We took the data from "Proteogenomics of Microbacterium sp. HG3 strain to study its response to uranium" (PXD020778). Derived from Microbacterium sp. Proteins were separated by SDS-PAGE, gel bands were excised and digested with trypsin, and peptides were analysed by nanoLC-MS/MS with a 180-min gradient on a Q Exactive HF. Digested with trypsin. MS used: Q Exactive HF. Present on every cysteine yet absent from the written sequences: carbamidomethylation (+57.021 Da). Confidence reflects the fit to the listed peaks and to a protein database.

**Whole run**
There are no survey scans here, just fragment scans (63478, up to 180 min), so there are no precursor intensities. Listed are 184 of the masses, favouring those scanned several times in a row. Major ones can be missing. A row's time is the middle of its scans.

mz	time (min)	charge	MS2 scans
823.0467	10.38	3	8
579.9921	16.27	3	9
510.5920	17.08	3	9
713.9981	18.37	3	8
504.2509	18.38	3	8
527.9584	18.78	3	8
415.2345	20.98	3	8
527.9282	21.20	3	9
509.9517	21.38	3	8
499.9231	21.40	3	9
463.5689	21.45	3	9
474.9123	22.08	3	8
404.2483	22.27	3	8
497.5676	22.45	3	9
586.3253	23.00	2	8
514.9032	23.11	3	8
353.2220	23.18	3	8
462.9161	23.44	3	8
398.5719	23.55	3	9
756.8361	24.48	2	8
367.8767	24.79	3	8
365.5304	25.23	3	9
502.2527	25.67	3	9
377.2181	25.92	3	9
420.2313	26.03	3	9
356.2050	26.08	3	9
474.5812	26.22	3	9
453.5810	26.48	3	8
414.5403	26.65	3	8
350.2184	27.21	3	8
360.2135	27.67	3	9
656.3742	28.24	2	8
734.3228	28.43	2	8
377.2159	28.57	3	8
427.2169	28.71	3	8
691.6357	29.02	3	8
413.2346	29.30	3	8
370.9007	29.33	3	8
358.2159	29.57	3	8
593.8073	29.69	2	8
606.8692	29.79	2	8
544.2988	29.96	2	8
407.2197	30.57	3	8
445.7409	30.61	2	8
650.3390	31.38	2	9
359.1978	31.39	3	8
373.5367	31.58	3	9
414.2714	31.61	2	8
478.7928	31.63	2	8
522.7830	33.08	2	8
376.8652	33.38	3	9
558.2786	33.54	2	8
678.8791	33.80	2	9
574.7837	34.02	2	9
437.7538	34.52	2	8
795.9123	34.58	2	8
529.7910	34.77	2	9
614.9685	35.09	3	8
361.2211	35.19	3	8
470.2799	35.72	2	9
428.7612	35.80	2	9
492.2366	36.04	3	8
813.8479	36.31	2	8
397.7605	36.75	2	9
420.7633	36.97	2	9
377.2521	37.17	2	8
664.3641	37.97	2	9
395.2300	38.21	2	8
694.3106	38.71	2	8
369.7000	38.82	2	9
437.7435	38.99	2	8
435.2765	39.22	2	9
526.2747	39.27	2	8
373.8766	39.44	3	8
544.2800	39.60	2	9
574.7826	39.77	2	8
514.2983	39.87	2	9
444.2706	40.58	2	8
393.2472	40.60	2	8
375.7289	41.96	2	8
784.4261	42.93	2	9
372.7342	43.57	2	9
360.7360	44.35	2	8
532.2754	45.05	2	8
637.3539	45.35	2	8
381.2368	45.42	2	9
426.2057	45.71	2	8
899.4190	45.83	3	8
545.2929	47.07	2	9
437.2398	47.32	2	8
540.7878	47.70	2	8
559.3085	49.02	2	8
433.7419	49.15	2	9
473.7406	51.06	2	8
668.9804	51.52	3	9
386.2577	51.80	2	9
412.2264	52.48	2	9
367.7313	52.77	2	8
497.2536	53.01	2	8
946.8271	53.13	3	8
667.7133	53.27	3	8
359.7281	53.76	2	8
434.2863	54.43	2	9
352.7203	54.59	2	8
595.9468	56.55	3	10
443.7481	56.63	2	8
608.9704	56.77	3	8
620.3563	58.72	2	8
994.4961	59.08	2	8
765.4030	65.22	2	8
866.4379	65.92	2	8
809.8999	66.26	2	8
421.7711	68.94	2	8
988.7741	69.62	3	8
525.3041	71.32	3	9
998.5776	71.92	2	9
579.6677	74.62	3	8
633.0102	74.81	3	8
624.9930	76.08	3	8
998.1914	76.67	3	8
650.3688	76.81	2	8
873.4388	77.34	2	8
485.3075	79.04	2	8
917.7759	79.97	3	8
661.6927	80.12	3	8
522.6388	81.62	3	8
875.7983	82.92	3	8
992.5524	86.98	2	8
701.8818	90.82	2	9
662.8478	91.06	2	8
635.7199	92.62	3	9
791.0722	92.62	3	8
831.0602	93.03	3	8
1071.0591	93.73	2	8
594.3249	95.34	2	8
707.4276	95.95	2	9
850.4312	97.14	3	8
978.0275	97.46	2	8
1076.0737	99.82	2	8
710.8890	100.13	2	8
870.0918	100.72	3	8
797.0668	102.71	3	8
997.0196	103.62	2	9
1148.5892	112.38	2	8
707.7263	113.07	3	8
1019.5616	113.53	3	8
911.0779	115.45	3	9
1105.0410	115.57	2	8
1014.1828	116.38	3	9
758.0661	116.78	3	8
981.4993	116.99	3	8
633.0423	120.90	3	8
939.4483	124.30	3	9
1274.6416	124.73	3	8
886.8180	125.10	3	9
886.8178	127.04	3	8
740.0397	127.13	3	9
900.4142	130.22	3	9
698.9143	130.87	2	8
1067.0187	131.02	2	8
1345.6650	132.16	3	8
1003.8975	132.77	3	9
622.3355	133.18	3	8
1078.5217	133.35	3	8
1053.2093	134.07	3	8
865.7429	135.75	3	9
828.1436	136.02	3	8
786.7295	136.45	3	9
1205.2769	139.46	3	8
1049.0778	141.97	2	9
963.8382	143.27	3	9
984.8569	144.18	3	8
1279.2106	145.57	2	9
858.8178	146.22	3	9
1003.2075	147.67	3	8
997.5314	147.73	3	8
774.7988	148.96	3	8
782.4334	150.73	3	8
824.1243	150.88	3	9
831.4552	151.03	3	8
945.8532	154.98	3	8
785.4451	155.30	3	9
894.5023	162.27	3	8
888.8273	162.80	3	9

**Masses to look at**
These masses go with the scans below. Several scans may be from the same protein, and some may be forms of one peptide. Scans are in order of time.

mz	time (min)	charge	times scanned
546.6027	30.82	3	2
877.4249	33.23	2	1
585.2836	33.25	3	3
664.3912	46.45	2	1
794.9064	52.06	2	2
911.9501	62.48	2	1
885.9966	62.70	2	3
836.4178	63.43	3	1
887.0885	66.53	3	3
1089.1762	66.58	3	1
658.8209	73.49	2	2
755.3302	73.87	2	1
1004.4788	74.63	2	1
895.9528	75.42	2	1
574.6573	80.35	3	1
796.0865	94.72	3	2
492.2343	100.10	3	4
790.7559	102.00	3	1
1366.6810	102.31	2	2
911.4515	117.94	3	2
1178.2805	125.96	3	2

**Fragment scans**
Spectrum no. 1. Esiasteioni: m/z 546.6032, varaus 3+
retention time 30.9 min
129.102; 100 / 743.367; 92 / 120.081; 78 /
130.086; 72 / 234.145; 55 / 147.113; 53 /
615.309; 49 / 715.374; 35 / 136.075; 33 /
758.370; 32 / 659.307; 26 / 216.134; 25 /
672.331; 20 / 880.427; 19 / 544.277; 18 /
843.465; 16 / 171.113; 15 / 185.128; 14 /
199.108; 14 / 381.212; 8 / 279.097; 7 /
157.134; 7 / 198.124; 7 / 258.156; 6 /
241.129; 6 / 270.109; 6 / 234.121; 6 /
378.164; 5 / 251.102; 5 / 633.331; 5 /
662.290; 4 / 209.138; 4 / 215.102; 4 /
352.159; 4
Best candidate: TRELDGAHVDYFSK
Certainty: 0.99
Source protein: 3-deoxy-7-phosphoheptulonate synthase class II (NMQ05_07105, A0ACD4B9R7, Microbacterium maritypicum)
Fragment ions:
129.102; 100 = y1-H2O / 743.367; 92 = b7 / 120.081; 78 = immonium F /
130.086; 72 = y1-NH3 / 234.145; 55 = y2 / 147.113; 53 = y1 /
615.309; 49 = b5 / 715.374; 35 = a7 / 136.075; 33 = immonium Y /
758.370; 32 = y6 / 659.307; 26 = y5 / 216.134; 25 = y2-H2O /
672.331; 20 = b6 / 880.427; 19 = b8 / 544.277; 18 = y4 /
843.465; 16 = n/a / 171.113; 15 = n/a / 185.128; 14 = n/a /
199.108; 14 = n/a / 381.212; 8 = y3 / 279.097; 7 = DY internal /
157.134; 7 = n/a / 198.124; 7 = n/a / 258.156; 6 = b2 /
241.129; 6 = b2-NH3 / 270.109; 6 = n/a / 234.121; 6 = n/a /
378.164; 5 = VDY internal / 251.102; 5 = DY-CO internal / 633.331; 5 = n/a /
662.290; 4 = n/a / 209.138; 4 = n/a / 215.102; 4 = VD internal /
352.159; 4 = HVD internal

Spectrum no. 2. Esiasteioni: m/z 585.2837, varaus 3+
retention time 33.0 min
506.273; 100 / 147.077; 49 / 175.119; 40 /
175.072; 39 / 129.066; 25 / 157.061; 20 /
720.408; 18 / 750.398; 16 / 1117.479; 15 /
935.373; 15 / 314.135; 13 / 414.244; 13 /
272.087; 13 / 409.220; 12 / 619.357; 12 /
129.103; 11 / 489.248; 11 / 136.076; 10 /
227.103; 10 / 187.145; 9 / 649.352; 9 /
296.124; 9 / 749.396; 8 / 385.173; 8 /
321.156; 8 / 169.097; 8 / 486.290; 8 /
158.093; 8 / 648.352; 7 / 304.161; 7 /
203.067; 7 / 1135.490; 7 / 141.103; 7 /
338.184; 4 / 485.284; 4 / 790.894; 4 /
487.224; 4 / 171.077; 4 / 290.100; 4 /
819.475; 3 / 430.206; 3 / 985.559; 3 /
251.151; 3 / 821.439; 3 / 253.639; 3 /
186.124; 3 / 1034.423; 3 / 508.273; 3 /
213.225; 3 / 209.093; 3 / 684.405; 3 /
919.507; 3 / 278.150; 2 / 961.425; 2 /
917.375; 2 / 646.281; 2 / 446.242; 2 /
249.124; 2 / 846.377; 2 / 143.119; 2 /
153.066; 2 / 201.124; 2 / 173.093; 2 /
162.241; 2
Best candidate: SSDSETRGDVTLPAYR
Certainty: 0.99
Source protein: 3-deoxy-7-phosphoheptulonate synthase class II (NMQ05_07105, A0ACD4B9R7, Microbacterium maritypicum)
Fragment ions:
506.273; 100 = y4 / 147.077; 49 = a2 / 175.119; 40 = y1 /
175.072; 39 = b2 / 129.066; 25 = n/a / 157.061; 20 = b2-H2O /
720.408; 18 = y6 / 750.398; 16 = n/a / 1117.479; 15 = b11-H2O /
935.373; 15 = b9 / 314.135; 13 = n/a / 414.244; 13 = n/a /
272.087; 13 = b3-H2O / 409.220; 12 = y3 / 619.357; 12 = y5 /
129.103; 11 = n/a / 489.248; 11 = y4-NH3 / 136.076; 10 = immonium Y /
227.103; 10 = n/a / 187.145; 9 = n/a / 649.352; 9 = n/a /
296.124; 9 = n/a / 749.396; 8 = n/a / 385.173; 8 = n/a /
321.156; 8 = y2-NH3 / 169.097; 8 = PA internal / 486.290; 8 = n/a /
158.093; 8 = y1-NH3 / 648.352; 7 = n/a / 304.161; 7 = n/a /
203.067; 7 = SD internal / 1135.490; 7 = b11 / 141.103; 7 = PA-CO internal /
338.184; 4 = y2 / 485.284; 4 = n/a / 790.894; 4 = n/a /
487.224; 4 = n/a / 171.077; 4 = n/a / 290.100; 4 = b3 /
819.475; 3 = y7 / 430.206; 3 = TRGD internal / 985.559; 3 = n/a /
251.151; 3 = n/a / 821.439; 3 = n/a / 253.639; 3 = y4++ /
186.124; 3 = n/a / 1034.423; 3 = n/a / 508.273; 3 = n/a /
213.225; 3 = n/a / 209.093; 3 = n/a / 684.405; 3 = n/a /
919.507; 3 = n/a / 278.150; 2 = n/a / 961.425; 2 = n/a /
917.375; 2 = n/a / 646.281; 2 = n/a / 446.242; 2 = n/a /
249.124; 2 = n/a / 846.377; 2 = n/a / 143.119; 2 = n/a /
153.066; 2 = n/a / 201.124; 2 = VT internal / 173.093; 2 = n/a /
162.241; 2 = n/a

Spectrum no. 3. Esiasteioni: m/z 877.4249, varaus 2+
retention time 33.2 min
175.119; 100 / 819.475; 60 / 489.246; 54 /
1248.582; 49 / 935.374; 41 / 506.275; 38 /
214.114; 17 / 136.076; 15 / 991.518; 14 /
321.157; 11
Same neutral mass as scan 2, in a different charge state and at about the same time. The peaks in common include scan 2's b9, y1, y4 and y7.
Best candidate: SSDSETRGDVTLPAYR
Certainty: 0.90
Source protein: 3-deoxy-7-phosphoheptulonate synthase class II (NMQ05_07105, A0ACD4B9R7, Microbacterium maritypicum)
Fragment ions:
175.119; 100 = y1 / 819.475; 60 = y7 / 489.246; 54 = y4-NH3 /
1248.582; 49 = b12 / 935.374; 41 = b9 / 506.275; 38 = y4 /
214.114; 17 = n/a / 136.076; 15 = immonium Y / 991.518; 14 = y9 /
321.157; 11 = y2-NH3

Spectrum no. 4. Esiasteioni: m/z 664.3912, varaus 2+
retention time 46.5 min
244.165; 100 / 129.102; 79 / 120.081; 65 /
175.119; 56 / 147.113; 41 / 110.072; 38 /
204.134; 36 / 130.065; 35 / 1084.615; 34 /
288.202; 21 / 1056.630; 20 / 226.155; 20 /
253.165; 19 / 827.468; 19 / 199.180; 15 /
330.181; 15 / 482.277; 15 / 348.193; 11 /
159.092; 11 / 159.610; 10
Best candidate: LRPDVVFVGTPK
Certainty: 0.90
Fragment ions:
244.165; 100 = y2 / 129.102; 79 = y1-H2O / 120.081; 65 = immonium F /
175.119; 56 = n/a / 147.113; 41 = y1 / 110.072; 38 = n/a /
204.134; 36 = n/a / 130.065; 35 = n/a / 1084.615; 34 = b10 /
288.202; 21 = n/a / 1056.630; 20 = n/a / 226.155; 20 = y2-H2O /
253.165; 19 = b2-NH3 / 827.468; 19 = n/a / 199.180; 15 = n/a /
330.181; 15 = n/a / 482.277; 15 = b4 / 348.193; 11 = n/a /
159.092; 11 = n/a / 159.610; 10 = n/a

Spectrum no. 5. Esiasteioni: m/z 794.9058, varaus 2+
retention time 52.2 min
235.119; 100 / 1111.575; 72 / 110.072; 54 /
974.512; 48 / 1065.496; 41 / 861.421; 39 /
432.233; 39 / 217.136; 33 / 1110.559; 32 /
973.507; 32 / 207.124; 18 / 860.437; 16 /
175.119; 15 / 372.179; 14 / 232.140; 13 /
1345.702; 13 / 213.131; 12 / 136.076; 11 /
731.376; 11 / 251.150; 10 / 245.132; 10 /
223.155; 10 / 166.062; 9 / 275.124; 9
Best candidate: MLPHHIEALDAWR
Certainty: 0.99
Source protein: 3-deoxy-7-phosphoheptulonate synthase class II (NMQ05_07105, A0ACD4B9R7, Microbacterium maritypicum)
Fragment ions:
235.119; 100 = n/a / 1111.575; 72 = n/a / 110.072; 54 = immonium H /
974.512; 48 = n/a / 1065.496; 41 = n/a / 861.421; 39 = n/a /
432.233; 39 = y3 / 217.136; 33 = a2 / 1110.559; 32 = y9 /
973.507; 32 = y8 / 207.124; 18 = n/a / 860.437; 16 = y7 /
175.119; 15 = y1 / 372.179; 14 = PHH internal / 232.140; 13 = n/a /
1345.702; 13 = n/a / 213.131; 12 = n/a / 136.076; 11 = n/a /
731.376; 11 = y6 / 251.150; 10 = n/a / 245.132; 10 = b2 /
223.155; 10 = n/a / 166.062; 9 = n/a / 275.124; 9 = n/a

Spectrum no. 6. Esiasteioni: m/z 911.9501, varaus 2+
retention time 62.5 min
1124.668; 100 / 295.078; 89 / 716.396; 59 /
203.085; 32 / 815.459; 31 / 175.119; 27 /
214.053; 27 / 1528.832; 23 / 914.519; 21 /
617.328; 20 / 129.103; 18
Best candidate: M(ox)M(ox)TSDTPLVVVENVQK
Certainty: 0.90
Source protein: ABC-type polar-amino-acid transporter (gluA, A0A4Y4B3Q7, Microbacterium maritypicum)
Fragment ions:
1124.668; 100 = y10 / 295.078; 89 = b2 / 716.396; 59 = y6 /
203.085; 32 = n/a / 815.459; 31 = y7 / 175.119; 27 = n/a /
214.053; 27 = n/a / 1528.832; 23 = y14 / 914.519; 21 = y8 /
617.328; 20 = y5 / 129.103; 18 = y1-H2O

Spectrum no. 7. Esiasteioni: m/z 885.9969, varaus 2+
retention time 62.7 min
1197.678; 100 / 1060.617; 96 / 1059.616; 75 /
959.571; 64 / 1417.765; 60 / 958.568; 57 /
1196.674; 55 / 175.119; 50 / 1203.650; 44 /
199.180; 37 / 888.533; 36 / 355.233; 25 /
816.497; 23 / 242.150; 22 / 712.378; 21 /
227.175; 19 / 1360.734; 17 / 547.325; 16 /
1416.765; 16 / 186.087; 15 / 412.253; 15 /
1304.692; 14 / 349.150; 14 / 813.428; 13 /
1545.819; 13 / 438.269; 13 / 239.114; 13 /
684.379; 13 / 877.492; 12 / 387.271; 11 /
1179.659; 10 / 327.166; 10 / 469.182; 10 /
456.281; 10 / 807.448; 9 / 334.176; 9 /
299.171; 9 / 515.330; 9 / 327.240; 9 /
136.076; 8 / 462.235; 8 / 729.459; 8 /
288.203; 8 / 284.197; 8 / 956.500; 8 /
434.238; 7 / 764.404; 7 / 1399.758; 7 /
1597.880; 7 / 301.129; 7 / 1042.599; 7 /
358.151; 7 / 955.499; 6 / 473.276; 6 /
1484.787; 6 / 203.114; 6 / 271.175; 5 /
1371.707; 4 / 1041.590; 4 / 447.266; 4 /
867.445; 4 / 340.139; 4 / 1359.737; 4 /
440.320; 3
Best candidate: LLQGYHTAASTLNLIR
Certainty: 0.99
Source protein: 3-deoxy-7-phosphoheptulonate synthase class II (NMQ05_07105, A0ACD4B9R7, Microbacterium maritypicum)
Fragment ions:
1197.678; 100 = n/a / 1060.617; 96 = y10 isotope / 1059.616; 75 = y10 /
959.571; 64 = y9 isotope / 1417.765; 60 = n/a / 958.568; 57 = y9 /
1196.674; 55 = y11 / 175.119; 50 = y1 / 1203.650; 44 = n/a /
199.180; 37 = a2 / 888.533; 36 = n/a / 355.233; 25 = b3 /
816.497; 23 = y7 / 242.150; 22 = LQ internal / 712.378; 21 = b6 /
227.175; 19 = b2 / 1360.734; 17 = n/a / 547.325; 16 = n/a /
1416.765; 16 = y13 / 186.087; 15 = QG internal / 412.253; 15 = b4 /
1304.692; 14 = n/a / 349.150; 14 = QGY internal / 813.428; 13 = b7 /
1545.819; 13 = n/a / 438.269; 13 = n/a / 239.114; 13 = HT internal /
684.379; 13 = a6 / 877.492; 12 = n/a / 387.271; 11 = n/a /
1179.659; 10 = n/a / 327.166; 10 = n/a / 469.182; 10 = n/a /
456.281; 10 = n/a / 807.448; 9 = n/a / 334.176; 9 = n/a /
299.171; 9 = LQG internal / 515.330; 9 = y4 / 327.240; 9 = a3 /
136.076; 8 = immonium Y / 462.235; 8 = LQGY internal / 729.459; 8 = y6 /
288.203; 8 = y2 / 284.197; 8 = n/a / 956.500; 8 = n/a /
434.238; 7 = n/a / 764.404; 7 = y14-NH3++ / 1399.758; 7 = n/a /
1597.880; 7 = n/a / 301.129; 7 = YH internal / 1042.599; 7 = n/a /
358.151; 7 = GYH internal / 955.499; 6 = b9 / 473.276; 6 = n/a /
1484.787; 6 = n/a / 203.114; 6 = n/a / 271.175; 5 = y2-NH3 /
1371.707; 4 = n/a / 1041.590; 4 = n/a / 447.266; 4 = n/a /
867.445; 4 = n/a / 340.139; 4 = n/a / 1359.737; 4 = y12 /
440.320; 3 = n/a

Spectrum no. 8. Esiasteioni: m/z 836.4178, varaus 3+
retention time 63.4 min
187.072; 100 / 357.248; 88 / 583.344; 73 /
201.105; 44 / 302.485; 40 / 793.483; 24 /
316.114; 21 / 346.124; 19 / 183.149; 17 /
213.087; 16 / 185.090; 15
Best candidate: ADETPMGPTGRPYHGFPIPEPLK
Certainty: 0.60
Fragment ions:
187.072; 100 = b2 / 357.248; 88 = y3 / 583.344; 73 = y5 /
201.105; 44 = n/a / 302.485; 40 = n/a / 793.483; 24 = y7 /
316.114; 21 = b3 / 346.124; 19 = DET internal / 183.149; 17 = n/a /
213.087; 16 = n/a / 185.090; 15 = n/a

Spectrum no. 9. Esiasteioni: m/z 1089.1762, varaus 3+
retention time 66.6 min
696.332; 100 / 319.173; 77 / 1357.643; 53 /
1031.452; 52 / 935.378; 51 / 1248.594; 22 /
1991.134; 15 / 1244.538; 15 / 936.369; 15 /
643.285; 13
Best candidate: SSDSETRGDVTLPAYRGDIVNGYDFTEGSR via the M+1 peak
Certainty: 0.60
Source protein: 3-deoxy-7-phosphoheptulonate synthase class II (NMQ05_07105, A0ACD4B9R7, Microbacterium maritypicum), if the peptide is right
Fragment ions:
696.332; 100 = y6 / 319.173; 77 = y3 / 1357.643; 53 = y12 /
1031.452; 52 = y9 / 935.378; 51 = b9 / 1248.594; 22 = b12 /
1991.134; 15 = n/a / 1244.538; 15 = y11 / 936.369; 15 = n/a /
643.285; 13 = n/a

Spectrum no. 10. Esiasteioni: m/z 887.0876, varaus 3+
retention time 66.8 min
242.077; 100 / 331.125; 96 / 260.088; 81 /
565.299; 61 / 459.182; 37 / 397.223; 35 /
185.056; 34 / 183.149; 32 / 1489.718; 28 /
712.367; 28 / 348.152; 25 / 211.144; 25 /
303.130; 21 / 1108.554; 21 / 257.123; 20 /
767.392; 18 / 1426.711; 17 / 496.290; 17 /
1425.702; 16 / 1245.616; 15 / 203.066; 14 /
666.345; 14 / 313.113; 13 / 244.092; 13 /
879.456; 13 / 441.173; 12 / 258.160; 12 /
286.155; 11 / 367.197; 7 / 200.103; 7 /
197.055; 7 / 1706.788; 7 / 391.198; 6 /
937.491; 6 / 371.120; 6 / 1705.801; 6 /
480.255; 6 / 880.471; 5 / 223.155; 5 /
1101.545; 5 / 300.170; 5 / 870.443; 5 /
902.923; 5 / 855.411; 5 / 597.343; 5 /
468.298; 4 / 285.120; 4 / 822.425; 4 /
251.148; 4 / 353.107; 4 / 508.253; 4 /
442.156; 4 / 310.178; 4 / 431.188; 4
Best candidate: DSGAQPLWVTDPM(ox)HGNGITTPTGYK
Certainty: 0.99
Source protein: 3-deoxy-7-phosphoheptulonate synthase class II (NMQ05_07105, A0ACD4B9R7, Microbacterium maritypicum)
Fragment ions:
242.077; 100 = b3-H2O / 331.125; 96 = b4 / 260.088; 81 = b3 /
565.299; 61 = y5 / 459.182; 37 = b5 / 397.223; 35 = PLW internal /
185.056; 34 = b2-H2O / 183.149; 32 = PL-CO internal / 1489.718; 28 = y14 /
712.367; 28 = PLWVTD internal / 348.152; 25 = n/a / 211.144; 25 = PL internal /
303.130; 21 = a4 / 1108.554; 21 = y11 / 257.123; 20 = GAQ internal /
767.392; 18 = y7 / 1426.711; 17 = y14-CH4SO isotope / 496.290; 17 = PLWV internal /
1425.702; 16 = y14-CH4SO / 1245.616; 15 = y12 / 203.066; 14 = b2 /
666.345; 14 = y6 / 313.113; 13 = b4-H2O / 244.092; 13 = n/a /
879.456; 13 = n/a / 441.173; 12 = b5-H2O / 258.160; 12 = WV-CO internal /
286.155; 11 = WV internal / 367.197; 7 = y3 / 200.103; 7 = AQ internal /
197.055; 7 = n/a / 1706.788; 7 = n/a / 391.198; 6 = n/a /
937.491; 6 = y9 / 371.120; 6 = n/a / 1705.801; 6 = y16 /
480.255; 6 = n/a / 880.471; 5 = y8 / 223.155; 5 = n/a /
1101.545; 5 = n/a / 300.170; 5 = LW internal / 870.443; 5 = n/a /
902.923; 5 = y17++ / 855.411; 5 = b8 / 597.343; 5 = PLWVT internal /
468.298; 4 = n/a / 285.120; 4 = n/a / 822.425; 4 = n/a /
251.148; 4 = n/a / 353.107; 4 = n/a / 508.253; 4 = n/a /
442.156; 4 = b5-NH3 / 310.178; 4 = y2 / 431.188; 4 = a5

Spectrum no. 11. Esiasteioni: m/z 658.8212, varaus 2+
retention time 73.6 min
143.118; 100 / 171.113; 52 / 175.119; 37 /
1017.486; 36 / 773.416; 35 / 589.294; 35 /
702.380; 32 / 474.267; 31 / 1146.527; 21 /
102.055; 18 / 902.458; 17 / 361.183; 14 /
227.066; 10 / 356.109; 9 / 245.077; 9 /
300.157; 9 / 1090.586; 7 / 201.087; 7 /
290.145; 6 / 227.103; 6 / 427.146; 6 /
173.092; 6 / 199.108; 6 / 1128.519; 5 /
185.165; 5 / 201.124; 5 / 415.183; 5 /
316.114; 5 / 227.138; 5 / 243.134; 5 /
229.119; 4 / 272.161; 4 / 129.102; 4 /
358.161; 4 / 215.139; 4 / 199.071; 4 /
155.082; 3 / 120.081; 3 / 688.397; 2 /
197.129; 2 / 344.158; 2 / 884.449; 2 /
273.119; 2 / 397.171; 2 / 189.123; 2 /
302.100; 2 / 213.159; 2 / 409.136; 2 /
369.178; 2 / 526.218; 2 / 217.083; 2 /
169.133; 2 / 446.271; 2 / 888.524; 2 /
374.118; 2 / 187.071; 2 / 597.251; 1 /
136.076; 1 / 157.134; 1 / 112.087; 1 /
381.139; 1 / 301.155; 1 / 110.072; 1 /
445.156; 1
Best candidate: GLEDEALDLADR
Certainty: 0.99
Fragment ions:
143.118; 100 = a2 / 171.113; 52 = b2 / 175.119; 37 = y1 /
1017.486; 36 = y9 / 773.416; 35 = y7 / 589.294; 35 = y5 /
702.380; 32 = y6 / 474.267; 31 = y4 / 1146.527; 21 = y10 /
102.055; 18 = immonium E / 902.458; 17 = y8 / 361.183; 14 = y3 /
227.066; 10 = ED-H2O internal / 356.109; 9 = EDE-H2O internal / 245.077; 9 = ED internal /
300.157; 9 = b3 / 1090.586; 7 = n/a / 201.087; 7 = EA internal /
290.145; 6 = y2 / 227.103; 6 = n/a / 427.146; 6 = n/a /
173.092; 6 = EA-CO internal / 199.108; 6 = n/a / 1128.519; 5 = y10-H2O /
185.165; 5 = n/a / 201.124; 5 = LD-CO internal / 415.183; 5 = b4 /
316.114; 5 = DEA internal / 227.138; 5 = n/a / 243.134; 5 = LE internal /
229.119; 4 = LD internal / 272.161; 4 = a3 / 129.102; 4 = n/a /
358.161; 4 = LED internal / 215.139; 4 = LE-CO internal / 199.071; 4 = n/a /
155.082; 3 = n/a / 120.081; 3 = n/a / 688.397; 2 = n/a /
197.129; 2 = n/a / 344.158; 2 = y3-NH3 / 884.449; 2 = y8-H2O /
273.119; 2 = y2-NH3 / 397.171; 2 = b4-H2O / 189.123; 2 = n/a /
302.100; 2 = n/a / 213.159; 2 = n/a / 409.136; 2 = n/a /
369.178; 2 = n/a / 526.218; 2 = b5-H2O / 217.083; 2 = ED-CO internal /
169.133; 2 = n/a / 446.271; 2 = n/a / 888.524; 2 = n/a /
374.118; 2 = EDE internal / 187.071; 2 = AD internal / 597.251; 1 = b6-H2O /
136.076; 1 = n/a / 157.134; 1 = n/a / 112.087; 1 = immonium R-NH3 /
381.139; 1 = n/a / 301.155; 1 = n/a / 110.072; 1 = n/a /
445.156; 1 = EDEA internal

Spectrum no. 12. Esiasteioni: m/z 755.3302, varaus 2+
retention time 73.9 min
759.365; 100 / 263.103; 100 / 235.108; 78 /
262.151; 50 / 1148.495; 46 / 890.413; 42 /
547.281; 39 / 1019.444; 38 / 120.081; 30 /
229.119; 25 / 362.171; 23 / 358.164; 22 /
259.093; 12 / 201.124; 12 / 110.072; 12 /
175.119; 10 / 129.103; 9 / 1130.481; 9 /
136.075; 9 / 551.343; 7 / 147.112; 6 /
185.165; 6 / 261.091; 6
Best candidate: DFVEEMPDGLDSR
Certainty: 0.99
Fragment ions:
759.365; 100 = y7 / 263.103; 100 = b2 / 235.108; 78 = a2 /
262.151; 50 = y2 / 1148.495; 46 = y10 / 890.413; 42 = y8 /
547.281; 39 = y5 / 1019.444; 38 = y9 / 120.081; 30 = immonium F /
229.119; 25 = VE internal / 362.171; 23 = b3 / 358.164; 22 = VEE internal /
259.093; 12 = EE internal / 201.124; 12 = VE-CO internal / 110.072; 12 = n/a /
175.119; 10 = y1 / 129.103; 9 = n/a / 1130.481; 9 = y10-H2O /
136.075; 9 = n/a / 551.343; 7 = n/a / 147.112; 6 = n/a /
185.165; 6 = n/a / 261.091; 6 = EM internal

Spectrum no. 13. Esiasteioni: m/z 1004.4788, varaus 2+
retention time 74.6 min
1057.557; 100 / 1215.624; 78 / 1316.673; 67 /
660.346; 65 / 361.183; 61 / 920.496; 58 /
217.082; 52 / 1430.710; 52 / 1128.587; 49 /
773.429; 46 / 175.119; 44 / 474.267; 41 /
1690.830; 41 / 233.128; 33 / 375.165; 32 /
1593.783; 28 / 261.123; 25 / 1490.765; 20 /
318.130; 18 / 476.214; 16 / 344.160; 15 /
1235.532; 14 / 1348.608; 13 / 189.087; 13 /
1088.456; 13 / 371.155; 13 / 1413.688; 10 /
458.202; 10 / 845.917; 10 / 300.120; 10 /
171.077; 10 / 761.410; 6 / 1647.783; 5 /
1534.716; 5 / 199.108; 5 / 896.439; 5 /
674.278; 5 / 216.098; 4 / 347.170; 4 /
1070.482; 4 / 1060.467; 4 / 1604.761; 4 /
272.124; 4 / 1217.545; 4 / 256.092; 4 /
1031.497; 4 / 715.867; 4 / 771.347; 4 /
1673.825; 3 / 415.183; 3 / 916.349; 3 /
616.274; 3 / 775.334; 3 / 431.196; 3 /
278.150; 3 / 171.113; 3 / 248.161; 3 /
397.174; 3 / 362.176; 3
Best candidate: TDTPYNTSAHFLWIGER
Certainty: 0.99
Source protein: 3-deoxy-7-phosphoheptulonate synthase class II (NMQ05_07105, A0ACD4B9R7, Microbacterium maritypicum)
Fragment ions:
1057.557; 100 = y8 / 1215.624; 78 = y10 / 1316.673; 67 = y11 /
660.346; 65 = y5 / 361.183; 61 = y3 / 920.496; 58 = y7 /
217.082; 52 = b2 / 1430.710; 52 = y12 / 1128.587; 49 = y9 /
773.429; 46 = y6 / 175.119; 44 = y1 / 474.267; 41 = y4 /
1690.830; 41 = y14 / 233.128; 33 = PY-CO internal / 375.165; 32 = PYN internal /
1593.783; 28 = y13 / 261.123; 25 = PY internal / 1490.765; 20 = n/a /
318.130; 18 = b3 / 476.214; 16 = TPYN internal / 344.160; 15 = y3-NH3 /
1235.532; 14 = b11 / 1348.608; 13 = b12 / 189.087; 13 = a2 /
1088.456; 13 = b10 / 371.155; 13 = n/a / 1413.688; 10 = y12-NH3 /
458.202; 10 = n/a / 845.917; 10 = y14++ / 300.120; 10 = b3-H2O /
171.077; 10 = n/a / 761.410; 6 = n/a / 1647.783; 5 = b14 /
1534.716; 5 = n/a / 199.108; 5 = TP internal / 896.439; 5 = y15++ /
674.278; 5 = b6-H2O / 216.098; 4 = NT internal / 347.170; 4 = n/a /
1070.482; 4 = n/a / 1060.467; 4 = a10 / 1604.761; 4 = n/a /
272.124; 4 = n/a / 1217.545; 4 = n/a / 256.092; 4 = n/a /
1031.497; 4 = n/a / 715.867; 4 = y12++ / 771.347; 4 = n/a /
1673.825; 3 = y14-NH3 / 415.183; 3 = b4 / 916.349; 3 = n/a /
616.274; 3 = n/a / 775.334; 3 = b7-H2O / 431.196; 3 = n/a /
278.150; 3 = n/a / 171.113; 3 = IG internal / 248.161; 3 = n/a /
397.174; 3 = b4-H2O / 362.176; 3 = n/a

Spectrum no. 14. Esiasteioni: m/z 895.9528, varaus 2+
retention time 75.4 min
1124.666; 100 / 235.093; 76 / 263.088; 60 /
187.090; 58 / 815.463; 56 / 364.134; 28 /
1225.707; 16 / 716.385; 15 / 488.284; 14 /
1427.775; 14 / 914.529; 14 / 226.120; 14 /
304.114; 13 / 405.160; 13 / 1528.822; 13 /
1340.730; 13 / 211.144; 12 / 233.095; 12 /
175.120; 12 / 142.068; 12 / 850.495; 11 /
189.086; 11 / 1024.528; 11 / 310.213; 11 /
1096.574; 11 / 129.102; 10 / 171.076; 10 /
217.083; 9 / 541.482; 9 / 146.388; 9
Compared with scan 6, this peptide measures about 31.99 Da lighter. Shared peaks include that scan's y6, y7, y8, y10 and y14. Moved by the same mass: scan 6's b2 to 263.088.
Best candidate: MMTSDTPLVVVENVQK
Certainty: 0.99
Source protein: ABC-type polar-amino-acid transporter (gluA, A0A4Y4B3Q7, Microbacterium maritypicum)
Fragment ions:
1124.666; 100 = y10 / 235.093; 76 = a2 / 263.088; 60 = b2 /
187.090; 58 = n/a / 815.463; 56 = y7 / 364.134; 28 = b3 /
1225.707; 16 = y11 / 716.385; 15 = y6 / 488.284; 14 = y4 /
1427.775; 14 = y13 / 914.529; 14 = y8 / 226.120; 14 = n/a /
304.114; 13 = TSD internal / 405.160; 13 = TSDT internal / 1528.822; 13 = y14 /
1340.730; 13 = y12 / 211.144; 12 = PL internal / 233.095; 12 = MT internal /
175.120; 12 = n/a / 142.068; 12 = n/a / 850.495; 11 = n/a /
189.086; 11 = TS internal / 1024.528; 11 = n/a / 310.213; 11 = PLV internal /
1096.574; 11 = n/a / 129.102; 10 = y1-H2O / 171.076; 10 = TS-H2O internal /
217.083; 9 = DT internal / 541.482; 9 = n/a / 146.388; 9 = n/a

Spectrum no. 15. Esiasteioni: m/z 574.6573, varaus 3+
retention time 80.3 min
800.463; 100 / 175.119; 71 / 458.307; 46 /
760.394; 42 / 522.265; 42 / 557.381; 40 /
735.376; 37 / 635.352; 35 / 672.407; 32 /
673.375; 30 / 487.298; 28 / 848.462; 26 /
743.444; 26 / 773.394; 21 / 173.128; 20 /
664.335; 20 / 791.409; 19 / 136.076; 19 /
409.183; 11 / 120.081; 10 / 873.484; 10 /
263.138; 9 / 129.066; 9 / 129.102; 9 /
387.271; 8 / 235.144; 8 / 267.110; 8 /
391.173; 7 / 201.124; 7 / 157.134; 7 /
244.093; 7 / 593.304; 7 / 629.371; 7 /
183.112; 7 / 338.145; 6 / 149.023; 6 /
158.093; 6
Best candidate: EHAALLSSLGADVALVR
Certainty: 0.99
Fragment ions:
800.463; 100 = y8 / 175.119; 71 = y1 / 458.307; 46 = y4 /
760.394; 42 = n/a / 522.265; 42 = b5 / 557.381; 40 = y5 /
735.376; 37 = n/a / 635.352; 35 = b6 / 672.407; 32 = y6 /
673.375; 30 = n/a / 487.298; 28 = n/a / 848.462; 26 = n/a /
743.444; 26 = y7 / 773.394; 21 = n/a / 173.128; 20 = LS-CO internal /
664.335; 20 = n/a / 791.409; 19 = b8-H2O / 136.076; 19 = n/a /
409.183; 11 = b4 / 120.081; 10 = n/a / 873.484; 10 = n/a /
263.138; 9 = n/a / 129.066; 9 = GA internal / 129.102; 9 = n/a /
387.271; 8 = y3 / 235.144; 8 = n/a / 267.110; 8 = b2 /
391.173; 7 = b4-H2O / 201.124; 7 = LS internal / 157.134; 7 = n/a /
244.093; 7 = GAD internal / 593.304; 7 = n/a / 629.371; 7 = n/a /
183.112; 7 = LS-H2O internal / 338.145; 6 = b3 / 149.023; 6 = n/a /
158.093; 6 = y1-NH3

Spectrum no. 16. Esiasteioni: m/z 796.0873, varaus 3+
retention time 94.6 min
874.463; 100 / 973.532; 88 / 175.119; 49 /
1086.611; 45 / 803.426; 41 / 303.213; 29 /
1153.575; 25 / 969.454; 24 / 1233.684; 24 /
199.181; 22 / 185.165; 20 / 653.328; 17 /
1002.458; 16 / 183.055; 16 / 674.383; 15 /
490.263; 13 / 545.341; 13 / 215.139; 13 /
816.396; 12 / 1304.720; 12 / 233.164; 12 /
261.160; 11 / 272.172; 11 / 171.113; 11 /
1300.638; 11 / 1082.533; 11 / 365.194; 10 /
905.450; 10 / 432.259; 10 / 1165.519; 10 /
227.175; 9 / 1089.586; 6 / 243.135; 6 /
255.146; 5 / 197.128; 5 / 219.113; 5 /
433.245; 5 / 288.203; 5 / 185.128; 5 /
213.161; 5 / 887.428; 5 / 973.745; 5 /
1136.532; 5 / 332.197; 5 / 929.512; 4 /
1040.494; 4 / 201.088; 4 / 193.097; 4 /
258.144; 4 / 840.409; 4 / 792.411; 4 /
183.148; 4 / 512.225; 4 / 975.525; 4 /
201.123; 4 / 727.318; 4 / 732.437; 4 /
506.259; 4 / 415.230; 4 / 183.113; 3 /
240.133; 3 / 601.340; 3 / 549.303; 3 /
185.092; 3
Best candidate: LNHM(ox)QSLELAFLVAEELEKR
Certainty: 0.99
Source protein: 3-deoxy-7-phosphoheptulonate synthase class II (NMQ05_07105, A0ACD4B9R7, Microbacterium maritypicum)
Fragment ions:
874.463; 100 = y7 / 973.532; 88 = y8 / 175.119; 49 = y1 /
1086.611; 45 = y9 / 803.426; 41 = y6 / 303.213; 29 = y2 /
1153.575; 25 = b10 / 969.454; 24 = b8 / 1233.684; 24 = y10 /
199.181; 22 = n/a / 185.165; 20 = LV-CO internal / 653.328; 17 = n/a /
1002.458; 16 = n/a / 183.055; 16 = n/a / 674.383; 15 = y5 /
490.263; 13 = n/a / 545.341; 13 = y4 / 215.139; 13 = LE-CO internal /
816.396; 12 = n/a / 1304.720; 12 = y11 / 233.164; 12 = FL-CO internal /
261.160; 11 = FL internal / 272.172; 11 = n/a / 171.113; 11 = VA internal /
1300.638; 11 = b11 / 1082.533; 11 = b9 / 365.194; 10 = b3 /
905.450; 10 = b8-CH4SO / 432.259; 10 = y3 / 1165.519; 10 = n/a /
227.175; 9 = n/a / 1089.586; 6 = n/a / 243.135; 6 = LE internal /
255.146; 5 = n/a / 197.128; 5 = n/a / 219.113; 5 = AF internal /
433.245; 5 = n/a / 288.203; 5 = n/a / 185.128; 5 = LA internal /
213.161; 5 = LV internal / 887.428; 5 = n/a / 973.745; 5 = n/a /
1136.532; 5 = b10-NH3 / 332.197; 5 = LAF internal / 929.512; 4 = n/a /
1040.494; 4 = n/a / 201.088; 4 = AE internal / 193.097; 4 = n/a /
258.144; 4 = EK internal / 840.409; 4 = b7 / 792.411; 4 = b14++ /
183.148; 4 = n/a / 512.225; 4 = b4 / 975.525; 4 = n/a /
201.123; 4 = SL internal / 727.318; 4 = b6 / 732.437; 4 = n/a /
506.259; 4 = n/a / 415.230; 4 = y3-NH3 / 183.113; 3 = SL-H2O internal /
240.133; 3 = EK-H2O internal / 601.340; 3 = n/a / 549.303; 3 = n/a /
185.092; 3 = n/a
Looks chimeric with: IILGTYALSAGYYDAYYGSAQK/3 at m/z 796.73, with b2 227.175, y5 490.263, y6 653.328, y8 887.428, y9 1002.458, y10 1165.519

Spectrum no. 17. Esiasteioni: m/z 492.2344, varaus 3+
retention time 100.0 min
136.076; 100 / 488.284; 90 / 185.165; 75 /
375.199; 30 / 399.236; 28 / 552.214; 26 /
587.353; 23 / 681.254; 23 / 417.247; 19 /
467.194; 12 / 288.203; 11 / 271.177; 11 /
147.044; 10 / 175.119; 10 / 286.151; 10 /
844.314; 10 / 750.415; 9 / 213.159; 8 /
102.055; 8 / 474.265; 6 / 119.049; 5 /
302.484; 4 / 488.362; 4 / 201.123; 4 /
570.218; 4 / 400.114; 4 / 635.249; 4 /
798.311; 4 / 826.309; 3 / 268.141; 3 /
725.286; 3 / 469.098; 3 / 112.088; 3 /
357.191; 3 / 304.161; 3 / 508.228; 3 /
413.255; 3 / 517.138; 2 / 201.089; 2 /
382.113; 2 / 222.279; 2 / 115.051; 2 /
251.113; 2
Best candidate: (ac)-SIEEEDELAELR
Certainty: 0.75
Source protein: Uncharacterized protein (NS220_05595, A0A147EZ02, Microbacterium testaceum), if the peptide is right
Fragment ions:
136.076; 100 = n/a / 488.284; 90 = y4 / 185.165; 75 = n/a /
375.199; 30 = n/a / 399.236; 28 = y3-H2O / 552.214; 26 = n/a /
587.353; 23 = n/a / 681.254; 23 = n/a / 417.247; 19 = y3 /
467.194; 12 = n/a / 288.203; 11 = y2 / 271.177; 11 = y2-NH3 /
147.044; 10 = n/a / 175.119; 10 = y1 / 286.151; 10 = n/a /
844.314; 10 = n/a / 750.415; 9 = n/a / 213.159; 8 = n/a /
102.055; 8 = a1 / 474.265; 6 = n/a / 119.049; 5 = n/a /
302.484; 4 = n/a / 488.362; 4 = n/a / 201.123; 4 = n/a /
570.218; 4 = n/a / 400.114; 4 = n/a / 635.249; 4 = n/a /
798.311; 4 = n/a / 826.309; 3 = n/a / 268.141; 3 = n/a /
725.286; 3 = n/a / 469.098; 3 = n/a / 112.088; 3 = immonium R-NH3 /
357.191; 3 = y6-NH3++ / 304.161; 3 = n/a / 508.228; 3 = n/a /
413.255; 3 = n/a / 517.138; 2 = n/a / 201.089; 2 = n/a /
382.113; 2 = n/a / 222.279; 2 = n/a / 115.051; 2 = n/a /
251.113; 2 = n/a

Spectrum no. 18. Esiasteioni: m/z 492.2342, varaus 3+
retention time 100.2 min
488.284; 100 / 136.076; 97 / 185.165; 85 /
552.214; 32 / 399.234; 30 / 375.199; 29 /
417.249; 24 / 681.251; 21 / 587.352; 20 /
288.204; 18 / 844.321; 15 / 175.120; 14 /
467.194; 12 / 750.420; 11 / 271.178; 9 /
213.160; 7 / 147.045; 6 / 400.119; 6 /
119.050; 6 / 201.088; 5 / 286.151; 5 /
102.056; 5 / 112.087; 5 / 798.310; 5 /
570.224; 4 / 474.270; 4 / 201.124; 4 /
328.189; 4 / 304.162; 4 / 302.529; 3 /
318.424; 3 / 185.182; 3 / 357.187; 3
Best candidate: (ac)-SIEEEDELAELR
Certainty: 0.75
Source protein: Uncharacterized protein (NS220_05595, A0A147EZ02, Microbacterium testaceum), if the peptide is right
Fragment ions:
488.284; 100 = y4 / 136.076; 97 = n/a / 185.165; 85 = n/a /
552.214; 32 = n/a / 399.234; 30 = y3-H2O / 375.199; 29 = n/a /
417.249; 24 = y3 / 681.251; 21 = n/a / 587.352; 20 = n/a /
288.204; 18 = y2 / 844.321; 15 = n/a / 175.120; 14 = y1 /
467.194; 12 = n/a / 750.420; 11 = n/a / 271.178; 9 = y2-NH3 /
213.160; 7 = n/a / 147.045; 6 = n/a / 400.119; 6 = n/a /
119.050; 6 = n/a / 201.088; 5 = n/a / 286.151; 5 = n/a /
102.056; 5 = a1 / 112.087; 5 = immonium R-NH3 / 798.310; 5 = n/a /
570.224; 4 = n/a / 474.270; 4 = n/a / 201.124; 4 = n/a /
328.189; 4 = n/a / 304.162; 4 = n/a / 302.529; 3 = n/a /
318.424; 3 = n/a / 185.182; 3 = n/a / 357.187; 3 = n/a

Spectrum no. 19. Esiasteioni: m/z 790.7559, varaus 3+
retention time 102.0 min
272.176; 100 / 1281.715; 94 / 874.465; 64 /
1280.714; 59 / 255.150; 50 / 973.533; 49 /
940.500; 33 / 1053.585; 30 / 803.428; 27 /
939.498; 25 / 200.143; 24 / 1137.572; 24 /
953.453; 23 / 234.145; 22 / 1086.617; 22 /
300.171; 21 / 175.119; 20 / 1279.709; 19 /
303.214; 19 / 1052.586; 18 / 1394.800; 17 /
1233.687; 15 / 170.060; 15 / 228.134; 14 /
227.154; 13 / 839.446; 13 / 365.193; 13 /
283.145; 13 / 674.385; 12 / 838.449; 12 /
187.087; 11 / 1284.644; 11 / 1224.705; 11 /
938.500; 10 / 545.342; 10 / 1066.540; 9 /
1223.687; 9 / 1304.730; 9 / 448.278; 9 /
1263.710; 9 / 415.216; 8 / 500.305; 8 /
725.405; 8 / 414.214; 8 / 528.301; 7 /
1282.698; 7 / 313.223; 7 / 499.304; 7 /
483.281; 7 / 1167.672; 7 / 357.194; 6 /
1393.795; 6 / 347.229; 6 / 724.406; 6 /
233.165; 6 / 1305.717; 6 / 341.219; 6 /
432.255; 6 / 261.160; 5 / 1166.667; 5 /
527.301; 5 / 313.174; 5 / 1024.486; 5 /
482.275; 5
Compared with scan 16, the neutral mass is about 15.99 Da lighter. Shared peaks include that scan's y4, y5, y6, y7, y8, y9, y10 and y11. Shifted by that mass: scan 16's b8 to 953.453, b9 to 1066.540, b10 to 1137.572, b11 to 1284.644.
Best candidate: LNHMQSLELAFLVAEELEKR
Certainty: 0.99
Source protein: 3-deoxy-7-phosphoheptulonate synthase class II (NMQ05_07105, A0ACD4B9R7, Microbacterium maritypicum)
Fragment ions:
272.176; 100 = n/a / 1281.715; 94 = n/a / 874.465; 64 = y7 /
1280.714; 59 = n/a / 255.150; 50 = n/a / 973.533; 49 = y8 /
940.500; 33 = n/a / 1053.585; 30 = n/a / 803.428; 27 = y6 /
939.498; 25 = n/a / 200.143; 24 = n/a / 1137.572; 24 = b10 /
953.453; 23 = b8 / 234.145; 22 = n/a / 1086.617; 22 = y9 /
300.171; 21 = n/a / 175.119; 20 = y1 / 1279.709; 19 = n/a /
303.214; 19 = y2 / 1052.586; 18 = n/a / 1394.800; 17 = n/a /
1233.687; 15 = y10 / 170.060; 15 = n/a / 228.134; 14 = b2 /
227.154; 13 = n/a / 839.446; 13 = n/a / 365.193; 13 = b3 /
283.145; 13 = n/a / 674.385; 12 = y5 / 838.449; 12 = n/a /
187.087; 11 = n/a / 1284.644; 11 = b11 / 1224.705; 11 = n/a /
938.500; 10 = n/a / 545.342; 10 = y4 / 1066.540; 9 = b9 /
1223.687; 9 = n/a / 1304.730; 9 = y11 / 448.278; 9 = n/a /
1263.710; 9 = n/a / 415.216; 8 = n/a / 500.305; 8 = n/a /
725.405; 8 = n/a / 414.214; 8 = n/a / 528.301; 7 = n/a /
1282.698; 7 = n/a / 313.223; 7 = n/a / 499.304; 7 = n/a /
483.281; 7 = n/a / 1167.672; 7 = n/a / 357.194; 6 = n/a /
1393.795; 6 = n/a / 347.229; 6 = n/a / 724.406; 6 = n/a /
233.165; 6 = n/a / 1305.717; 6 = n/a / 341.219; 6 = n/a /
432.255; 6 = y3 / 261.160; 5 = n/a / 1166.667; 5 = n/a /
527.301; 5 = n/a / 313.174; 5 = n/a / 1024.486; 5 = n/a /
482.275; 5 = n/a
Looks chimeric with: WLGGLLTNFQTISK/2 at m/z 789.44, with y2 234.145, b2 300.171, y3 347.229, b3 357.194, b4 414.214, y4 448.278, b5 527.301, y8 938.500

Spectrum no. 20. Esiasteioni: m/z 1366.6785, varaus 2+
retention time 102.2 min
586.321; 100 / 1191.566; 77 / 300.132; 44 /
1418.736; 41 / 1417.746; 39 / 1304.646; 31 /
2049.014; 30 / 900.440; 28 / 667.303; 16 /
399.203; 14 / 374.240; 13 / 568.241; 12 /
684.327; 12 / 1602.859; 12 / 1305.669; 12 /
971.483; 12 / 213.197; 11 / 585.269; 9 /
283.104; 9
Best candidate: NGQVDAVTTDEAILIGYAAQDPDNLK via the M+1 peak
Certainty: 0.90
Fragment ions:
586.321; 100 = y5 / 1191.566; 77 = y11 / 300.132; 44 = b3 /
1418.736; 41 = n/a / 1417.746; 39 = y13 / 1304.646; 31 = y12 /
2049.014; 30 = n/a / 900.440; 28 = y8 / 667.303; 16 = b7-NH3 /
399.203; 14 = b4 / 374.240; 13 = y3 / 568.241; 12 = b6-NH3 /
684.327; 12 = b7 / 1602.859; 12 = n/a / 1305.669; 12 = n/a /
971.483; 12 = y9 / 213.197; 11 = n/a / 585.269; 9 = b6 /
283.104; 9 = b3-NH3

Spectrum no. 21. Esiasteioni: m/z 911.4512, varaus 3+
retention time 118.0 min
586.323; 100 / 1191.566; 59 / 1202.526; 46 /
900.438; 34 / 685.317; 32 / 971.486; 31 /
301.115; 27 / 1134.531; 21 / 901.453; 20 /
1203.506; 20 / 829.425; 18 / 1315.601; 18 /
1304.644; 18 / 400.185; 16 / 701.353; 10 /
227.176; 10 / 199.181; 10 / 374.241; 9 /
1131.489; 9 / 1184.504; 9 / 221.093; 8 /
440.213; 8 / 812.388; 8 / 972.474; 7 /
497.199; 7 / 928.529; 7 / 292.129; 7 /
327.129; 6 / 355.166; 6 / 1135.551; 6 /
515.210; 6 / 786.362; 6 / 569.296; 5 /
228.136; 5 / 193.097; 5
Best candidate: NGEVDAVTTDEAILLGYAAQDPDNLK
Certainty: 0.99
Source protein: ABC transporter substrate-binding protein (MTE01_06400, A0A4Y3QHR8, Microbacterium testaceum)
Fragment ions:
586.323; 100 = y5 / 1191.566; 59 = y11 / 1202.526; 46 = b12 /
900.438; 34 = y8 / 685.317; 32 = b7 / 971.486; 31 = y9 /
301.115; 27 = b3 / 1134.531; 21 = y10 / 901.453; 20 = n/a /
1203.506; 20 = n/a / 829.425; 18 = n/a / 1315.601; 18 = b13 /
1304.644; 18 = y12 / 400.185; 16 = b4 / 701.353; 10 = y6 /
227.176; 10 = IL internal / 199.181; 10 = IL-CO internal / 374.241; 9 = y3 /
1131.489; 9 = b11 / 1184.504; 9 = b12-H2O / 221.093; 8 = GY internal /
440.213; 8 = PDNL internal / 812.388; 8 = y7-NH3 / 972.474; 7 = n/a /
497.199; 7 = b5-H2O / 928.529; 7 = n/a / 292.129; 7 = GYA internal /
327.129; 6 = PDN internal / 355.166; 6 = n/a / 1135.551; 6 = n/a /
515.210; 6 = b5 / 786.362; 6 = b8 / 569.296; 5 = y5-NH3 /
228.136; 5 = NL internal / 193.097; 5 = GY-CO internal

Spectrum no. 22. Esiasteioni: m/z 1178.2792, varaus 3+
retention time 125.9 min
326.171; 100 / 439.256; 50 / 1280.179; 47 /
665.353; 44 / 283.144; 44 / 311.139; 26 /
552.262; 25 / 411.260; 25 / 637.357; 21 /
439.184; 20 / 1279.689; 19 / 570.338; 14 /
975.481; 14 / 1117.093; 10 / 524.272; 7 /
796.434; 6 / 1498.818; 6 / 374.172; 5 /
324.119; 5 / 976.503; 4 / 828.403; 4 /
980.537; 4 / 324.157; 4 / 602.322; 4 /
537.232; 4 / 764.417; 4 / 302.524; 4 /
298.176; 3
Best candidate: YFPEPDLLPVEPSAELVEELREALPEQPVAR
Certainty: 0.60
Fragment ions:
326.171; 100 = PDL internal / 439.256; 50 = PDLL internal / 1280.179; 47 = n/a /
665.353; 44 = PEPDLL internal / 283.144; 44 = a2 / 311.139; 26 = b2 /
552.262; 25 = PEPDL internal / 411.260; 25 = n/a / 637.357; 21 = n/a /
439.184; 20 = PEPD internal / 1279.689; 19 = y23++ / 570.338; 14 = y5 /
975.481; 14 = b8 / 1117.093; 10 = y20++ / 524.272; 7 = n/a /
796.434; 6 = y7 / 1498.818; 6 = y27++ / 374.172; 5 = FPE internal /
324.119; 5 = n/a / 976.503; 4 = n/a / 828.403; 4 = n/a /
980.537; 4 = y9 / 324.157; 4 = PEP internal / 602.322; 4 = n/a /
537.232; 4 = b4 / 764.417; 4 = n/a / 302.524; 4 = n/a /
298.176; 3 = n/a

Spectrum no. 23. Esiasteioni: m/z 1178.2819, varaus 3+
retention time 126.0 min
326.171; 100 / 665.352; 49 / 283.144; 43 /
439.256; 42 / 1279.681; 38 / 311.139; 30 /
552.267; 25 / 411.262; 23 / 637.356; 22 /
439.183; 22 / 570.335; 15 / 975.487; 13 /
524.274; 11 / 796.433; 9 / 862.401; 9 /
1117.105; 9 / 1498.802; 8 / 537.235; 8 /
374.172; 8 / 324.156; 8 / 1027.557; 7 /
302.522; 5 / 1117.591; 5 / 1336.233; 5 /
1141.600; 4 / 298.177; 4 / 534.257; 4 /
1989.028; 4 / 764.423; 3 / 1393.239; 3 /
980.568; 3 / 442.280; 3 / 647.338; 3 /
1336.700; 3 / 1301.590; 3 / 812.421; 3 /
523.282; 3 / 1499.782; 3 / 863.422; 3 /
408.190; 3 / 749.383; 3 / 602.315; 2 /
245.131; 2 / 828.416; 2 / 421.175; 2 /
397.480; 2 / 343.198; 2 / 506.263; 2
Best candidate: YFPEPDLLPVEPSAELVEELREALPEQPVAR
Certainty: 0.90
Fragment ions:
326.171; 100 = PDL internal / 665.352; 49 = PEPDLL internal / 283.144; 43 = a2 /
439.256; 42 = PDLL internal / 1279.681; 38 = y23++ / 311.139; 30 = b2 /
552.267; 25 = PEPDL internal / 411.262; 23 = n/a / 637.356; 22 = n/a /
439.183; 22 = PEPD internal / 570.335; 15 = y5 / 975.487; 13 = b8 /
524.274; 11 = n/a / 796.433; 9 = y7 / 862.401; 9 = b7 /
1117.105; 9 = y20++ / 1498.802; 8 = y27++ / 537.235; 8 = b4 /
374.172; 8 = FPE internal / 324.156; 8 = PEP internal / 1027.557; 7 = n/a /
302.522; 5 = n/a / 1117.591; 5 = n/a / 1336.233; 5 = y24++ /
1141.600; 4 = n/a / 298.177; 4 = n/a / 534.257; 4 = n/a /
1989.028; 4 = n/a / 764.423; 3 = n/a / 1393.239; 3 = n/a /
980.568; 3 = y9 / 442.280; 3 = y4 / 647.338; 3 = n/a /
1336.700; 3 = n/a / 1301.590; 3 = n/a / 812.421; 3 = n/a /
523.282; 3 = n/a / 1499.782; 3 = n/a / 863.422; 3 = n/a /
408.190; 3 = b3 / 749.383; 3 = n/a / 602.315; 2 = n/a /
245.131; 2 = n/a / 828.416; 2 = n/a / 421.175; 2 = n/a /
397.480; 2 = n/a / 343.198; 2 = n/a / 506.263; 2 = n/a

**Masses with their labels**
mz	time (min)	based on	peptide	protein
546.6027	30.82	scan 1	TRELDGAHVDYFSK	3-deoxy-7-phosphoheptulonate synthase class II (A0ACD4B9R7)
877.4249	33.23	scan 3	SSDSETRGDVTLPAYR	3-deoxy-7-phosphoheptulonate synthase class II (A0ACD4B9R7)
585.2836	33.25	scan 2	SSDSETRGDVTLPAYR	3-deoxy-7-phosphoheptulonate synthase class II (A0ACD4B9R7)
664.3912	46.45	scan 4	LRPDVVFVGTPK	-
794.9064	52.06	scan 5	MLPHHIEALDAWR	3-deoxy-7-phosphoheptulonate synthase class II (A0ACD4B9R7)
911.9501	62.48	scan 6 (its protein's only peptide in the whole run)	M(ox)M(ox)TSDTPLVVVENVQK	gluA (rests on one peptide)
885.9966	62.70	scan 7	LLQGYHTAASTLNLIR	3-deoxy-7-phosphoheptulonate synthase class II (A0ACD4B9R7)
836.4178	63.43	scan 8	ADETPMGPTGRPYHGFPIPEPLK (uncertain)	-
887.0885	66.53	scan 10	DSGAQPLWVTDPM(ox)HGNGITTPTGYK	3-deoxy-7-phosphoheptulonate synthase class II (A0ACD4B9R7)
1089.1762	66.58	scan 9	SSDSETRGDVTLPAYRGDIVNGYDFTEGSR via the M+1 peak (uncertain)	3-deoxy-7-phosphoheptulonate synthase class II (A0ACD4B9R7), if the peptide is right
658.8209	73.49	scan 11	GLEDEALDLADR	-
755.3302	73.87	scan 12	DFVEEMPDGLDSR	-
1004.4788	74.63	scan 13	TDTPYNTSAHFLWIGER	3-deoxy-7-phosphoheptulonate synthase class II (A0ACD4B9R7)
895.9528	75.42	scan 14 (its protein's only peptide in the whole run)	MMTSDTPLVVVENVQK	gluA (rests on one peptide)
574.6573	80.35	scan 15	EHAALLSSLGADVALVR	-
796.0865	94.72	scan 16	LNHM(ox)QSLELAFLVAEELEKR	3-deoxy-7-phosphoheptulonate synthase class II (A0ACD4B9R7)
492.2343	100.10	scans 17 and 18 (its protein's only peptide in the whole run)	(ac)-SIEEEDELAELR (uncertain)	Uncharacterized protein (A0A147EZ02), if the peptide is right (rests on one peptide)
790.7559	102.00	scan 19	LNHMQSLELAFLVAEELEKR	3-deoxy-7-phosphoheptulonate synthase class II (A0ACD4B9R7)
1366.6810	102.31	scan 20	NGQVDAVTTDEAILIGYAAQDPDNLK via the M+1 peak	-
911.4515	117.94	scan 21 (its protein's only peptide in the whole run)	NGEVDAVTTDEAILLGYAAQDPDNLK	ABC transporter substrate-binding protein (A0A4Y3QHR8) (rests on one peptide)
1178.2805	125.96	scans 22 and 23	YFPEPDLLPVEPSAELVEELREALPEQPVAR	-

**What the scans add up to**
- Scans 1, 2, 3, 5, 7, 10, 13, 16 and 19: 7 peptides of 3-deoxy-7-phosphoheptulonate synthase class II (NMQ05_07105, A0ACD4B9R7, Microbacterium maritypicum). These scans cover residues 1-13, 120-135, 156-171, 251-281, 339-363 and 427-446 of its 446 residues. Scan 9 may belong here too.